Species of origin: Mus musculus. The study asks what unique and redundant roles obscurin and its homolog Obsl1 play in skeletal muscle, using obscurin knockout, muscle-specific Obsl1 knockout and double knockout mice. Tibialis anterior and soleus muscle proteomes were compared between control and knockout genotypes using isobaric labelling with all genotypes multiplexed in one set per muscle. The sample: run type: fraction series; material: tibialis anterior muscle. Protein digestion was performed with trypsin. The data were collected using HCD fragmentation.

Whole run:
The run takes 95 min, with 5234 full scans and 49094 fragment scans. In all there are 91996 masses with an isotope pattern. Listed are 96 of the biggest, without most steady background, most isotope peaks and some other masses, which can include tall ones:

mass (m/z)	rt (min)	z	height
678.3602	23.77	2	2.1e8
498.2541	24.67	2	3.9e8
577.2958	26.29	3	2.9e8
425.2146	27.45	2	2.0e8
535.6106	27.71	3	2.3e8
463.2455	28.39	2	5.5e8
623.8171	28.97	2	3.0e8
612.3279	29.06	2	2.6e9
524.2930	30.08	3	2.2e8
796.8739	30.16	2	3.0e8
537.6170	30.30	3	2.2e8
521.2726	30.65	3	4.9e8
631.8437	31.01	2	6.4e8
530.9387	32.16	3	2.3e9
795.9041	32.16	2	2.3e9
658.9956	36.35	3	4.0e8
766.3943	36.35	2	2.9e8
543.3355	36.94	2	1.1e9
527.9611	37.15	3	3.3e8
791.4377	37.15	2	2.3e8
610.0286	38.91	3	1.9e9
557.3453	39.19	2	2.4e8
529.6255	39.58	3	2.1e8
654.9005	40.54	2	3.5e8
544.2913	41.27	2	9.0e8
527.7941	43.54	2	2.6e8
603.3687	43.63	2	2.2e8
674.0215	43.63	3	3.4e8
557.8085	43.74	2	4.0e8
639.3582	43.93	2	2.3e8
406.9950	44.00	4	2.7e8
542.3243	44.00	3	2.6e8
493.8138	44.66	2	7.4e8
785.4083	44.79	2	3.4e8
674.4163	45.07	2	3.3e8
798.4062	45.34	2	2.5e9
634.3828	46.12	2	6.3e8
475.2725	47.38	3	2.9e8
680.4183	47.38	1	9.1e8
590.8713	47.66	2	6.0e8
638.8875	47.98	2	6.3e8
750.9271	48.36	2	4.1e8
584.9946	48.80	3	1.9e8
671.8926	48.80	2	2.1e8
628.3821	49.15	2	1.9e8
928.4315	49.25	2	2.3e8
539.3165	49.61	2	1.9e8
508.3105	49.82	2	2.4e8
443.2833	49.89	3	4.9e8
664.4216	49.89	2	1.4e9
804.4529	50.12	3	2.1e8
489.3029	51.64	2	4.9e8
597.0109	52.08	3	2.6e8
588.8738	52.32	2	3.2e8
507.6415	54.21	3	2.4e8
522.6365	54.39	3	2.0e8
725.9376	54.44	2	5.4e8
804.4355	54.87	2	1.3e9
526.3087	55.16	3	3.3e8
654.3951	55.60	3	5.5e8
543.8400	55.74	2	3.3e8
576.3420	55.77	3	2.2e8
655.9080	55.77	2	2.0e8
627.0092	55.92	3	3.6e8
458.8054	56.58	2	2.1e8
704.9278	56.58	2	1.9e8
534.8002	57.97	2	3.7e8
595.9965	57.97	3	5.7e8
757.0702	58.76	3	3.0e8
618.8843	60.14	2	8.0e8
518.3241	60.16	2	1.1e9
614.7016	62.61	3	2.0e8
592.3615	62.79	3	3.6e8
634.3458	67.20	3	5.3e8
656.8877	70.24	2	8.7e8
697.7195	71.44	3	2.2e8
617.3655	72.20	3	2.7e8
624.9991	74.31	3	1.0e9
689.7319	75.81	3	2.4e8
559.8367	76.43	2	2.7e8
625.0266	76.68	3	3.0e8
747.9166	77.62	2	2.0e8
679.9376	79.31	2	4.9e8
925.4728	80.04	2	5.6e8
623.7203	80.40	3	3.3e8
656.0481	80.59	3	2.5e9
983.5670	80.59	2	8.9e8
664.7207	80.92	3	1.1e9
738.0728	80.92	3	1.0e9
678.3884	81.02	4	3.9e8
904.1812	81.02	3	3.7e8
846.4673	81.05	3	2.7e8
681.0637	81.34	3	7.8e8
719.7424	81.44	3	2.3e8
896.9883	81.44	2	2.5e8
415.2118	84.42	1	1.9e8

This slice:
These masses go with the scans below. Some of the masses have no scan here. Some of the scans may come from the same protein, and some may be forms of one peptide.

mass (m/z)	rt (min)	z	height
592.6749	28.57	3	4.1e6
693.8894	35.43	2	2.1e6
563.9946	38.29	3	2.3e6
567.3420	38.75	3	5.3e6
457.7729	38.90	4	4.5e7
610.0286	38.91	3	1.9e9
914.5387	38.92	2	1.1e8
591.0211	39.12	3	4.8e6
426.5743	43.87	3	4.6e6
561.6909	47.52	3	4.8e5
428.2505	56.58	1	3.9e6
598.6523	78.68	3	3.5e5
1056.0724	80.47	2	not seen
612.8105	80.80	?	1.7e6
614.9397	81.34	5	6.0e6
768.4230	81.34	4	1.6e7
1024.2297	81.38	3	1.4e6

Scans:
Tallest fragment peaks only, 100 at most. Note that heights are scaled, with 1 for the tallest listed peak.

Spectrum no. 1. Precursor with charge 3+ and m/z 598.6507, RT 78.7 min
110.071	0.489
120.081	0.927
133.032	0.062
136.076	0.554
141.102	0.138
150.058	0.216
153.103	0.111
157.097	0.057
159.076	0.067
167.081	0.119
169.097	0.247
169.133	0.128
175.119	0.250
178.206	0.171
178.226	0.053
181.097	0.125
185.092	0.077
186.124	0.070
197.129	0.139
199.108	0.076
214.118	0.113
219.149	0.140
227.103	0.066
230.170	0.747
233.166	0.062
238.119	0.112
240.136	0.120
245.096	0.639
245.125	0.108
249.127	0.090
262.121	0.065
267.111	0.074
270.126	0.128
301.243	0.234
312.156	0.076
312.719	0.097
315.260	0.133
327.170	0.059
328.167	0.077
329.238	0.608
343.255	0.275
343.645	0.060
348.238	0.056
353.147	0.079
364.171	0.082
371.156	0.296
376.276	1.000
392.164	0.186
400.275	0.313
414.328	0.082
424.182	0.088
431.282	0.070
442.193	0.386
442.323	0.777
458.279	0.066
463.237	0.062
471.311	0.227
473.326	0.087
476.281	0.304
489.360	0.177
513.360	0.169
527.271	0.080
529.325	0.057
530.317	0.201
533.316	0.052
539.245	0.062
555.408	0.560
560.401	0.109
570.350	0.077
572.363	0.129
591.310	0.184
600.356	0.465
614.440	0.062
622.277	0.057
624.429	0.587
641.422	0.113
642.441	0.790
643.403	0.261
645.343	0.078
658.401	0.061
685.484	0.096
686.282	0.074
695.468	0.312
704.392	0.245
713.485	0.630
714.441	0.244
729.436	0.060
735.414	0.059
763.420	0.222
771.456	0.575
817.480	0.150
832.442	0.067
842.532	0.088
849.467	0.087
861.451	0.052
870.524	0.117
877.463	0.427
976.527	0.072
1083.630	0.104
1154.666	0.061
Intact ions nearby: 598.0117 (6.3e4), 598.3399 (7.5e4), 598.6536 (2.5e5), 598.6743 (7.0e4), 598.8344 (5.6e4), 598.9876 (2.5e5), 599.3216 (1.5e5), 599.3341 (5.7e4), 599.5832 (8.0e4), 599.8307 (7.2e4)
Candidates:
1. (tmt)-VIISAPSADAPM(ox)FVM: 90%
2. (tmt)-VIISAPSADAP(ox)MFVM: 5%
Localization is not certain.
Annotation (first sequence): 120.081 immonium F; 150.058 y1; 230.170 whole tag; 249.127 y2; 301.243 a1; 327.170 internal-APSA; 329.238 b1; 371.156 internal-PSAD; 392.164 internal-PM(ox)F; 414.328 a2; 442.193 internal-PSADA; 442.323 b2; 539.245 internal-PSADAP; 555.408 b3; 624.429 b4-H2O; 642.441 b4; 685.484 a5; 695.468 b5-H2O; 713.485 b5; 1083.630 b9; 1154.666 b10

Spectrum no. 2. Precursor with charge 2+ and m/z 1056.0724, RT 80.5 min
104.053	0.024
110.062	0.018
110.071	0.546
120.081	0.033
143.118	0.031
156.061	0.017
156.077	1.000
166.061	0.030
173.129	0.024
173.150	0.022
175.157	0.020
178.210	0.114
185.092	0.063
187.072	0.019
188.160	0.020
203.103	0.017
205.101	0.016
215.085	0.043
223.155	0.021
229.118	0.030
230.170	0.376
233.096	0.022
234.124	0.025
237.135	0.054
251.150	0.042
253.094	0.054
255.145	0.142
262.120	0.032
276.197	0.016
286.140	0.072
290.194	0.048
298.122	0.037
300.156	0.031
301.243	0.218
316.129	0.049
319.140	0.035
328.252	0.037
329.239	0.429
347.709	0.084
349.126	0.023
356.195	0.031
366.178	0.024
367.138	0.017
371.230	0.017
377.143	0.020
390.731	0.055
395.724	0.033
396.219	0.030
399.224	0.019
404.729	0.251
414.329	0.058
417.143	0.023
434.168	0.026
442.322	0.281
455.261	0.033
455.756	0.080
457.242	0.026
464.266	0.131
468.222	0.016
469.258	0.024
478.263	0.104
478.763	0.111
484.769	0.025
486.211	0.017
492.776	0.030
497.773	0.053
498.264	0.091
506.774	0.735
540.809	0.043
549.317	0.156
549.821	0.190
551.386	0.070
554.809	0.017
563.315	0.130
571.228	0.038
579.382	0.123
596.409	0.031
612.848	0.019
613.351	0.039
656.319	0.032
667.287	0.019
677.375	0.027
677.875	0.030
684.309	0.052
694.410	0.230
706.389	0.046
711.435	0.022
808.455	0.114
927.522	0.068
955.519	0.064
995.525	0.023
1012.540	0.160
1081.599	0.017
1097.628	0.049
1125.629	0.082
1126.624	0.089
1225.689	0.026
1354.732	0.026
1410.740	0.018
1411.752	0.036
Candidates:
1. (tmt)-VIHDNFGIVEGLMTTVH: 90%
Annotation: 104.053 immonium M; 110.071 immonium H; 120.081 immonium F; 156.077 y1; 185.092 internal-TT-H2O; 187.072 internal-EG; 203.103 internal-TT; 205.101 internal-MT-CO; 215.085 internal-MT-H2O; 223.155 internal-IH-CO; 229.118 internal-VE; 230.170 whole tag; 233.096 internal-MT; 234.124 internal-NF-CO; 237.135 y2-H2O; 251.150 internal-IH; 253.094 internal-HD; 255.145 y2; 262.120 internal-NF; 286.140 internal-VEG; 300.156 internal-EGL; 301.243 a1; 319.140 internal-NFG; 329.239 b1; 356.195 y3; 366.178 internal-IHD; 367.138 internal-HDN; 377.143 internal-DNF; 399.224 internal-GIVE; 414.329 a2; 434.168 internal-DNFG; 442.322 b2; 457.242 y4; 551.386 a3; 554.809 b8-NH3²⁺; 563.315 b8²⁺; 579.382 b3; 612.848 b9²⁺; 677.375 b10²⁺; 677.875 b10²⁺ M+1; 694.410 b4; 808.455 b5; 927.522 a6; 955.519 b6; 995.525 b7-NH3; 1012.540 b7; 1097.628 a8; 1125.629 b8; 1126.624 b8 M+1; 1410.740 b11

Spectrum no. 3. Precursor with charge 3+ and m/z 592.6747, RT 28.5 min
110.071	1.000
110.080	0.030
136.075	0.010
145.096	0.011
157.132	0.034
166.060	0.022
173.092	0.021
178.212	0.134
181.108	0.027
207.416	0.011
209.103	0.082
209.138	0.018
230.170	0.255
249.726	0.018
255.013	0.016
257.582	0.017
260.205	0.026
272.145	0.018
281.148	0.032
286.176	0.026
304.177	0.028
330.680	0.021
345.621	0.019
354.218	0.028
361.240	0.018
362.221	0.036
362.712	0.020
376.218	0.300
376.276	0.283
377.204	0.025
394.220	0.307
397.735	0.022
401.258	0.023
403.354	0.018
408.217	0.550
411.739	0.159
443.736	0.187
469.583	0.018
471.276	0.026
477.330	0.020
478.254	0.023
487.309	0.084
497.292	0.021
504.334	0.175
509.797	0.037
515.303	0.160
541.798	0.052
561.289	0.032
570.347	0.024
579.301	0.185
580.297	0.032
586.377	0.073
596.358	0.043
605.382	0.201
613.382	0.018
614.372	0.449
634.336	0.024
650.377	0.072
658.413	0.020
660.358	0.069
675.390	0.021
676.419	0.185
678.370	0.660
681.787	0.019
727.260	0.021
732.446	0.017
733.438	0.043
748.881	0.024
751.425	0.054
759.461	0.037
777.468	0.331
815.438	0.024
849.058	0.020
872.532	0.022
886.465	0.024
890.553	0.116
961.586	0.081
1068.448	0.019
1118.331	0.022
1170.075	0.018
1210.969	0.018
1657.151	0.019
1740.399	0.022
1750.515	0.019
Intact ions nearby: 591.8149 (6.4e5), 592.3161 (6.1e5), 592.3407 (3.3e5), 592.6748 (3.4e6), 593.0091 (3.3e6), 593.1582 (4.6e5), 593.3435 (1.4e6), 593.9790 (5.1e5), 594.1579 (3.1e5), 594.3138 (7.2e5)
Candidates:
1. (tmt)-M(ox)TTVHAITATQK(tmt): 99%
Annotation: 110.071 immonium H; 145.096 internal-TA-CO; 173.092 internal-TA; 181.108 internal-HA-CO; 209.103 internal-HA; 230.170 whole tag; 286.176 internal-AIT; 376.276 y1; 377.204 b1; 408.217 b5²⁺; 443.736 b6²⁺; 478.254 b2; 487.309 y2-NH3; 504.334 y2; 515.303 b3-CH4SO; 541.798 b8-H2O²⁺; 561.289 b3-H2O; 579.301 b3; 605.382 y3; 614.372 b4-CH4SO; 650.377 a4; 658.413 y4-H2O; 660.358 b4-H2O; 676.419 y4; 678.370 b4; 751.425 b5-CH4SO; 759.461 y5-H2O; 777.468 y5; 886.465 b6; 890.553 y6; 961.586 y7

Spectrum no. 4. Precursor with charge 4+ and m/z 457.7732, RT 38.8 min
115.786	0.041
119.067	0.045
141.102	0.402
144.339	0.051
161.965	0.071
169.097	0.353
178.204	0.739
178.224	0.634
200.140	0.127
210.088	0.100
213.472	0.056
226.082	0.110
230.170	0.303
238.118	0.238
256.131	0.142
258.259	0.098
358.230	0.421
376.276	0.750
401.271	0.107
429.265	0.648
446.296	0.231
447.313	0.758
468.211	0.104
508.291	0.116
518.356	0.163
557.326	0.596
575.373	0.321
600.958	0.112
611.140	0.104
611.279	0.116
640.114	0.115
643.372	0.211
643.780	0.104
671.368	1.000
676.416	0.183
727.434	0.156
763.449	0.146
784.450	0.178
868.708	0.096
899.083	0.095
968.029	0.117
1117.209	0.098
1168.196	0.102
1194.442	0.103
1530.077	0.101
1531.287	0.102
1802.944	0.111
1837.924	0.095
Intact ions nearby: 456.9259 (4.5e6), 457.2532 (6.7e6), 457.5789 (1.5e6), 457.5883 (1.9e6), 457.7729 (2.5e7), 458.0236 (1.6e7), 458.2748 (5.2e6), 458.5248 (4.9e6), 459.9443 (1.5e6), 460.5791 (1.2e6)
Candidates:
1. (tmt)-GAAQNIIPASTGAAK(tmt): 99%
Annotation: 141.102 internal-PA-CO; 169.097 internal-PA; 230.170 whole tag; 238.118 internal-PAS-H2O; 256.131 internal-PAS; 358.230 b2; 376.276 y1; 401.271 a3; 429.265 b3; 447.313 y2; 518.356 y3; 557.326 b4; 575.373 y4; 643.372 a5; 671.368 b5; 676.416 y5; 763.449 y6; 784.450 b6

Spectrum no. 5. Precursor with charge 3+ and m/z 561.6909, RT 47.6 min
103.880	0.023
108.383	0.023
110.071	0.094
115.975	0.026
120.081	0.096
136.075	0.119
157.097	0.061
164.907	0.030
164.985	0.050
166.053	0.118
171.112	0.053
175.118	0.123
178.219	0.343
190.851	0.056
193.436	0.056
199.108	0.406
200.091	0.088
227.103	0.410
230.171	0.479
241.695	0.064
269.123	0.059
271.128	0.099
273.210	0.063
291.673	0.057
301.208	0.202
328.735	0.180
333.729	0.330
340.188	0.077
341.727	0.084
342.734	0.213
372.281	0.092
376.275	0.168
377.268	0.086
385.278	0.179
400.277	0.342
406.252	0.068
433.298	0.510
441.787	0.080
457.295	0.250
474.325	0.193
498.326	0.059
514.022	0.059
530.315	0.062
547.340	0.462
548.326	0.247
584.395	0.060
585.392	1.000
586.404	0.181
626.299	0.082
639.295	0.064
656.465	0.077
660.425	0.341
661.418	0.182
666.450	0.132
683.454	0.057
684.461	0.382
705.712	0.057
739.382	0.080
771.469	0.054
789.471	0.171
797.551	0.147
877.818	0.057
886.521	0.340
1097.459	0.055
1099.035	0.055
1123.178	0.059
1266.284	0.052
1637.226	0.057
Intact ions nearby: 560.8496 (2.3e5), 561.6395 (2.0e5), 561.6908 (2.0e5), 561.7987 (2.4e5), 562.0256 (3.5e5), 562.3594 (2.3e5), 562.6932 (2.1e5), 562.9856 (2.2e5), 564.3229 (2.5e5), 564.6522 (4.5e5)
Candidates:
1. AVGK(tmt)VIPELNGK(tmt): 99%
Annotation: 157.097 internal-VG; 171.112 b2; 199.108 internal-PE-CO; 227.103 internal-PE; 230.171 whole tag; 333.729 b5-H2O²⁺; 340.188 internal-IPE; 342.734 b5²⁺; 376.275 y1; 433.298 y2; 530.315 y3-NH3; 547.340 y3; 585.392 b4; 656.465 a5; 660.425 y4; 666.450 b5-H2O; 684.461 b5; 789.471 y5; 797.551 b6; 886.521 y6

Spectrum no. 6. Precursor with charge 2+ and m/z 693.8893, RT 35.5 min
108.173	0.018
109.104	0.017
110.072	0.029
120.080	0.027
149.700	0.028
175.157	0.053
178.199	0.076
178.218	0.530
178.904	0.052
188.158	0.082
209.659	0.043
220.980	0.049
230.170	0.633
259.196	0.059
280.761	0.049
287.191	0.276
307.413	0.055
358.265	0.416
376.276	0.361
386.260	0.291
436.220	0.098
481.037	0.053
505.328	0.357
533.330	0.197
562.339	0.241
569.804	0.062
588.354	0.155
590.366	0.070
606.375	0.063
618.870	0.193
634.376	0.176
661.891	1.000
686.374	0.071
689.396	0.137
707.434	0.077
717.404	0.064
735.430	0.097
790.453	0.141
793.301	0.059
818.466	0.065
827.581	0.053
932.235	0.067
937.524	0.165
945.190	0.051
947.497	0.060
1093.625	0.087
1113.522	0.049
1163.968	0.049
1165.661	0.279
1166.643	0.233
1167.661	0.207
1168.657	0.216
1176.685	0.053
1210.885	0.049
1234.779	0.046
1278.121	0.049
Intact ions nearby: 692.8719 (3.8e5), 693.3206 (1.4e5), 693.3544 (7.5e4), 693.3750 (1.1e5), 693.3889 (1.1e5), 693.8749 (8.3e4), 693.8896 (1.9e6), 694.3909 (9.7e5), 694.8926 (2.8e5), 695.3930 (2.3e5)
Candidates:
1. (tmt)-GVFTTM(ox)EK(tmt): 99%
Annotation: 120.080 immonium F; 230.170 whole tag; 259.196 a1; 287.191 b1; 358.265 a2; 376.276 y1; 386.260 b2; 533.330 b3; 588.354 y3-CH4SO; 634.376 b4; 661.891 precursor-CH4SO²⁺; 707.434 a5; 735.430 b5; 790.453 y5-CH4SO; 818.466 b6-CH4SO; 937.524 y6-CH4SO

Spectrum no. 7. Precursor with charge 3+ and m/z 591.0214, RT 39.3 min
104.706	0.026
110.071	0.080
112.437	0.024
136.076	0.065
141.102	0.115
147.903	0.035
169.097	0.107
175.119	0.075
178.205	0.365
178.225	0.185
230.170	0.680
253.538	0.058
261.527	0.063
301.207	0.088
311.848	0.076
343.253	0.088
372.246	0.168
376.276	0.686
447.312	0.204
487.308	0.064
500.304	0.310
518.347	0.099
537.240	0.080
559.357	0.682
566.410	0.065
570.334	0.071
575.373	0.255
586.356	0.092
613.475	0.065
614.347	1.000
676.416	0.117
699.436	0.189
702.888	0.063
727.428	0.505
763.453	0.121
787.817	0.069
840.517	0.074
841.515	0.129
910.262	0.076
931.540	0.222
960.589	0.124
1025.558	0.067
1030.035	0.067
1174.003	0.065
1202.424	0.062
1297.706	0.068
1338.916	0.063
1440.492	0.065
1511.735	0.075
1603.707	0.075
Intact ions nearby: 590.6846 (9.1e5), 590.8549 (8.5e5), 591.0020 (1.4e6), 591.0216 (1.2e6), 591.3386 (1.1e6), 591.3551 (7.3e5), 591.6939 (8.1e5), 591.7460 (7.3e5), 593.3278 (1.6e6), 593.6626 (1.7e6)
Compared with scan 4, this peptide measures about 57.02 Da lighter. The peaks in common include that scan's y1, y2, y3, y4, y5 and y6. Shifted by that mass: scan 4's b2 to 301.207 (b1 here), b3 to 372.246 (b2 here), b4 to 500.304 (b3 here), b5 to 614.347 (b4 here), b6 to 727.428 (b5 here).
Candidates:
1. (tmt)-AAQNIIPASTGAAK(tmt): 99%
Annotation: 141.102 internal-PA-CO; 169.097 internal-PA; 230.170 whole tag; 301.207 b1; 372.246 b2; 376.276 y1; 447.312 y2; 500.304 b3; 518.347 y3; 575.373 y4; 586.356 a4; 614.347 b4; 676.416 y5; 699.436 a5; 727.428 b5; 763.453 y6; 840.517 b6; 931.540 y8

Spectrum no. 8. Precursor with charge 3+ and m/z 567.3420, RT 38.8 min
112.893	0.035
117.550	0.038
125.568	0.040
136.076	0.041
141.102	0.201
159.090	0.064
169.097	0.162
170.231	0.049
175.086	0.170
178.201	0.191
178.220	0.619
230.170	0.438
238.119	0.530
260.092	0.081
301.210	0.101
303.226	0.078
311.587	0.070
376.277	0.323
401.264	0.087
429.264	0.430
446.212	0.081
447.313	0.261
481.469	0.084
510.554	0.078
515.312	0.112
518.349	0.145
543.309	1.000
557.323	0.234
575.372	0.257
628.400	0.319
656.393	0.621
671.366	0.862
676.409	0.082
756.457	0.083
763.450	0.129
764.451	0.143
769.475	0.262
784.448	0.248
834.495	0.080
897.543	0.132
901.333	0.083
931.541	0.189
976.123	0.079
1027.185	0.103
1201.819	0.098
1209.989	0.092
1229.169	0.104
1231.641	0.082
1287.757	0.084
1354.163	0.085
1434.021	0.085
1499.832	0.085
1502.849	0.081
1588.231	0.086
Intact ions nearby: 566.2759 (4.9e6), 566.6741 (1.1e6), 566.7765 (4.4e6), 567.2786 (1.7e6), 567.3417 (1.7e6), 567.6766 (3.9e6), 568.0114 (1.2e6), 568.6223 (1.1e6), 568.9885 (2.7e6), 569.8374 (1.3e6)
Relative to scan 7, the neutral mass is about 71.04 Da lighter. The peaks in common include scan 7's b1, y1, y2, y3, y4, y5, y6 and y8. Shifted by that mass: scan 7's b3 to 429.264 (b2 here), b4 to 543.309 (b3 here), b5 to 656.393 (b4 here), b6 to 769.475 (b5 here).
Candidates:
1. (tmt)-AQNIIPASTGAAK(tmt): 99%
Annotation: 230.170 whole tag; 301.210 b1; 376.277 y1; 401.264 a2; 429.264 b2; 447.313 y2; 515.312 a3; 518.349 y3; 543.309 b3; 575.372 y4; 628.400 a4; 656.393 b4; 676.409 y5; 763.450 y6; 769.475 b5; 834.495 y7; 931.541 y8

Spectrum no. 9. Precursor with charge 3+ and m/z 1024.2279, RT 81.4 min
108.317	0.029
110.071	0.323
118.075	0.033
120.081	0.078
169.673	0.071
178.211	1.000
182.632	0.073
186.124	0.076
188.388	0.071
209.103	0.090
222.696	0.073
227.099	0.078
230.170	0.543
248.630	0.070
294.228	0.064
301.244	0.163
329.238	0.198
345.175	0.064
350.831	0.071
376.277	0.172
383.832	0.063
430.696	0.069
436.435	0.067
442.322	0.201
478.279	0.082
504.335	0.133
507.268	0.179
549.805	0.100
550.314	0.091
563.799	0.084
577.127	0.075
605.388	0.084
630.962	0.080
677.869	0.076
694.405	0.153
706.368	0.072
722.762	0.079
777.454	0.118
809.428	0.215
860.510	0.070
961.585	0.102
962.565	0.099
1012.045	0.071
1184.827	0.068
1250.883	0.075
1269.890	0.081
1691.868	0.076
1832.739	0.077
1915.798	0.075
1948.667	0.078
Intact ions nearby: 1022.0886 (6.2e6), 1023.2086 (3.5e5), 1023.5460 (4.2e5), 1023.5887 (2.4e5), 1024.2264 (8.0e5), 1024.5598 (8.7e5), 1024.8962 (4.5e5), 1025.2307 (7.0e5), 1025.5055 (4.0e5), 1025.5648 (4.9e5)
Compared with scan 3, this peptide measures about 1294.66 Da heavier. Shared peaks include that scan's y1, y2, y3, y5 and y7.
Candidates:
1. (tmt)-VIHDN(deam)FGIVEGLM(ox)TTVHAITATQK(tmt): 95%
Annotation: 110.071 immonium H; 120.081 immonium F; 230.170 whole tag; 301.244 a1; 329.238 b1; 376.277 y1; 442.322 b2; 504.335 y2; 507.268 b7²⁺; 563.799 b8²⁺; 605.388 y3; 677.869 b10²⁺; 694.405 b4; 706.368 b11²⁺; 777.454 y5; 809.428 b5; 961.585 y7

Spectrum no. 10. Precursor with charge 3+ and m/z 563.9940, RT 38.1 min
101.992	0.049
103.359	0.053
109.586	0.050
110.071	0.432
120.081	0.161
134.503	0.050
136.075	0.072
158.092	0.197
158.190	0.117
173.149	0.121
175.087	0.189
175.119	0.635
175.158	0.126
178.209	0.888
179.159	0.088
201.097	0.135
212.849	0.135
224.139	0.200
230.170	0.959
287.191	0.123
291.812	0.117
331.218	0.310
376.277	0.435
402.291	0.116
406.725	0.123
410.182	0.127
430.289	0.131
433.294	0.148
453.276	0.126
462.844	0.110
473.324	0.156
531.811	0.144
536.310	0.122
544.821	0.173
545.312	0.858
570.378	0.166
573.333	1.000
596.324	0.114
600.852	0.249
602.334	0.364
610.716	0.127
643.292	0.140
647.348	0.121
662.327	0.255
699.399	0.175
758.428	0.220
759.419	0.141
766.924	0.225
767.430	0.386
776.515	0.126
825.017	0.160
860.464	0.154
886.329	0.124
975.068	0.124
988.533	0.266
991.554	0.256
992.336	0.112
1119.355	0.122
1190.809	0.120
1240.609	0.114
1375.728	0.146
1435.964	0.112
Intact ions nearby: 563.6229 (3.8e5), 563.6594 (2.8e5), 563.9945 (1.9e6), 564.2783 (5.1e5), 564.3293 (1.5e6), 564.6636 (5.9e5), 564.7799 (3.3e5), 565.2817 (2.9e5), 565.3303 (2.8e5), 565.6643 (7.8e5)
Candidates:
1. (tmt)-TVDGPSGK(tmt)LW(ox)R: 70%
Annotation: 158.092 y1-NH3; 175.119 y1; 230.170 whole tag; 331.218 b1; 402.291 a2; 430.289 b2; 536.310 y7-NH3²⁺; 544.821 y7²⁺; 545.312 b3; 573.333 y8²⁺; 600.852 b8²⁺; 602.334 b4; 699.399 b5; 758.428 b10²⁺

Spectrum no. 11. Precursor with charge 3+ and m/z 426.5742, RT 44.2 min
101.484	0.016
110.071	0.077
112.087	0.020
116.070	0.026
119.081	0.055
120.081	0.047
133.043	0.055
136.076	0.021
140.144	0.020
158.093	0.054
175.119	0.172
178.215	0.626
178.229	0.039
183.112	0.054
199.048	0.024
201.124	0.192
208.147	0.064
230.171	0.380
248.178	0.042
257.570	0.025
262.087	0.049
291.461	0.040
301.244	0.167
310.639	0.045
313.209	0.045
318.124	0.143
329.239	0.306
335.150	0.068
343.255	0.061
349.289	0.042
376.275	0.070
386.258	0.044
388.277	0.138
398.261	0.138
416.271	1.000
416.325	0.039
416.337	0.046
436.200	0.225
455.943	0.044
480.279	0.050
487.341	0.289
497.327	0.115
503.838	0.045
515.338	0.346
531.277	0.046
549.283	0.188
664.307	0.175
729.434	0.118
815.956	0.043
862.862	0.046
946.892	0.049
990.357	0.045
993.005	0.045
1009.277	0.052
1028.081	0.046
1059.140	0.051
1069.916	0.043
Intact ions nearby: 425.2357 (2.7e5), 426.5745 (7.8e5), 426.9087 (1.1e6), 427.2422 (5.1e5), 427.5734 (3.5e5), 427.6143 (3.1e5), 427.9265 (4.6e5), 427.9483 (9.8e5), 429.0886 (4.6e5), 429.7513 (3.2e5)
Candidates:
1. (tmt)-VSVVDLTC(cam)R: 99%
Annotation: 112.087 immonium R-NH3; 133.043 immonium C(cam); 158.093 y1-NH3; 175.119 y1; 230.171 whole tag; 262.087 internal-TC(cam); 301.244 a1; 318.124 y2-NH3; 329.239 b1; 335.150 y2; 388.277 a2; 398.261 b2-H2O; 416.271 b2; 436.200 y3; 487.341 a3; 497.327 b3-H2O; 515.338 b3; 531.277 y4-H2O; 549.283 y4; 664.307 y5; 729.434 b5

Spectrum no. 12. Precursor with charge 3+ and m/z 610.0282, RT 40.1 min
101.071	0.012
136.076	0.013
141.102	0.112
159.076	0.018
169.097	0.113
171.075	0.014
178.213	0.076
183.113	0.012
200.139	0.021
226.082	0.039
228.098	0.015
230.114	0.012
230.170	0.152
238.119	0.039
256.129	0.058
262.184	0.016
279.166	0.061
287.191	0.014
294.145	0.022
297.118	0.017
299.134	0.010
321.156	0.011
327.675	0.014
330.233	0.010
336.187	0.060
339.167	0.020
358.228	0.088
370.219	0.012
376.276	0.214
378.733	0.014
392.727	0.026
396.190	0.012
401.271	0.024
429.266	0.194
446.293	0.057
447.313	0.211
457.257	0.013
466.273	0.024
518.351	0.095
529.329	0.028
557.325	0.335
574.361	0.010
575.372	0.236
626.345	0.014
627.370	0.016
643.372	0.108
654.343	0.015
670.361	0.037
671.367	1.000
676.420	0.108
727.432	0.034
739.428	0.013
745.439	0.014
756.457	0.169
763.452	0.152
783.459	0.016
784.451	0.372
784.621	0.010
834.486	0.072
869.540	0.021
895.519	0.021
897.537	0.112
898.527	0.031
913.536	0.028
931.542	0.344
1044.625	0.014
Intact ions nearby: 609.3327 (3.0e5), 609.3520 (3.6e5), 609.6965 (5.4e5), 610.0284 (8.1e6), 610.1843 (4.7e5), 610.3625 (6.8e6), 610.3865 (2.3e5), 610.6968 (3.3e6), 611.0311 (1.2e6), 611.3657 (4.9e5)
Same neutral mass as scan 4, at another charge. Shared peaks include that scan's b5, b6, y1, y2, y3, y4, y5 and y6.
Candidates:
1. (tmt)-GAAQNIIPASTGAAK(tmt): 99%
Annotation: 101.071 immonium Q; 141.102 internal-PA-CO; 159.076 internal-AS; 169.097 internal-PA; 230.114 internal-TGA; 230.170 whole tag; 238.119 internal-PAS-H2O; 256.129 internal-PAS; 287.191 b1; 330.233 a2; 358.228 b2; 376.276 y1; 401.271 a3; 429.266 b3; 447.313 y2; 466.273 y8²⁺; 518.351 y3; 529.329 a4; 557.325 b4; 575.372 y4; 627.370 y11-H2O²⁺; 643.372 a5; 654.343 b5-NH3; 671.367 b5; 676.420 y5; 745.439 y6-H2O; 756.457 a6; 763.452 y6; 784.451 b6; 834.486 y7; 869.540 a7; 897.537 b7; 913.536 y8-H2O; 931.542 y8; 1044.625 y9

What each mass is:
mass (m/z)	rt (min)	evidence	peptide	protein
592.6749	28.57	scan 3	(tmt)-M(ox)TTVHAITATQK(tmt)	Gapdh
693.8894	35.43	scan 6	(tmt)-GVFTTM(ox)EK(tmt)	Gapdh
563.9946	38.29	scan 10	(tmt)-TVDGPSGK(tmt)LW(ox)R (uncertain)	Gapdh, if the peptide is right
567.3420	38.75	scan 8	(tmt)-AQNIIPASTGAAK(tmt)	Gapdh
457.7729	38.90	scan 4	(tmt)-GAAQNIIPASTGAAK(tmt)	Gapdh
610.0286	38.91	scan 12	(tmt)-GAAQNIIPASTGAAK(tmt)	Gapdh
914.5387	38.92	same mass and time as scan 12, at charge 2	(tmt)-GAAQNIIPASTGAAK(tmt)	Gapdh
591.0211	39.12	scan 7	(tmt)-AAQNIIPASTGAAK(tmt)	Gapdh
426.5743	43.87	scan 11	(tmt)-VSVVDLTC(cam)R	Gapdh (or a close relative)
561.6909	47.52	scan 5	AVGK(tmt)VIPELNGK(tmt)	Gapdh
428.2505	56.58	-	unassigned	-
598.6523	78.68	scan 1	(tmt)-VIISAPSADAPM(ox)FVM (site uncertain)	Gapdh
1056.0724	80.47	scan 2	(tmt)-VIHDNFGIVEGLMTTVH	Gapdh
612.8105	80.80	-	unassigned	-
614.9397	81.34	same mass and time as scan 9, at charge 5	(tmt)-VIHDN(deam)FGIVEGLM(ox)TTVHAITATQK(tmt)	Gapdh
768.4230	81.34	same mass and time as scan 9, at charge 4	(tmt)-VIHDN(deam)FGIVEGLM(ox)TTVHAITATQK(tmt)	Gapdh
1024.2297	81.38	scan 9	(tmt)-VIHDN(deam)FGIVEGLM(ox)TTVHAITATQK(tmt)	Gapdh

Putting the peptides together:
- Scans 1, 2, 3, 4, 5, 6, 7, 8, 9, 11 and 12: 10 peptides of Glyceraldehyde-3-phosphate dehydrogenase (Gapdh, P16858). These scans cover residues 98-105, 117-131, 161-184, 199-225 and 238-246 of its 333 residues. 1 of the peptides could also come from a close relative. Scan 10 may belong here too.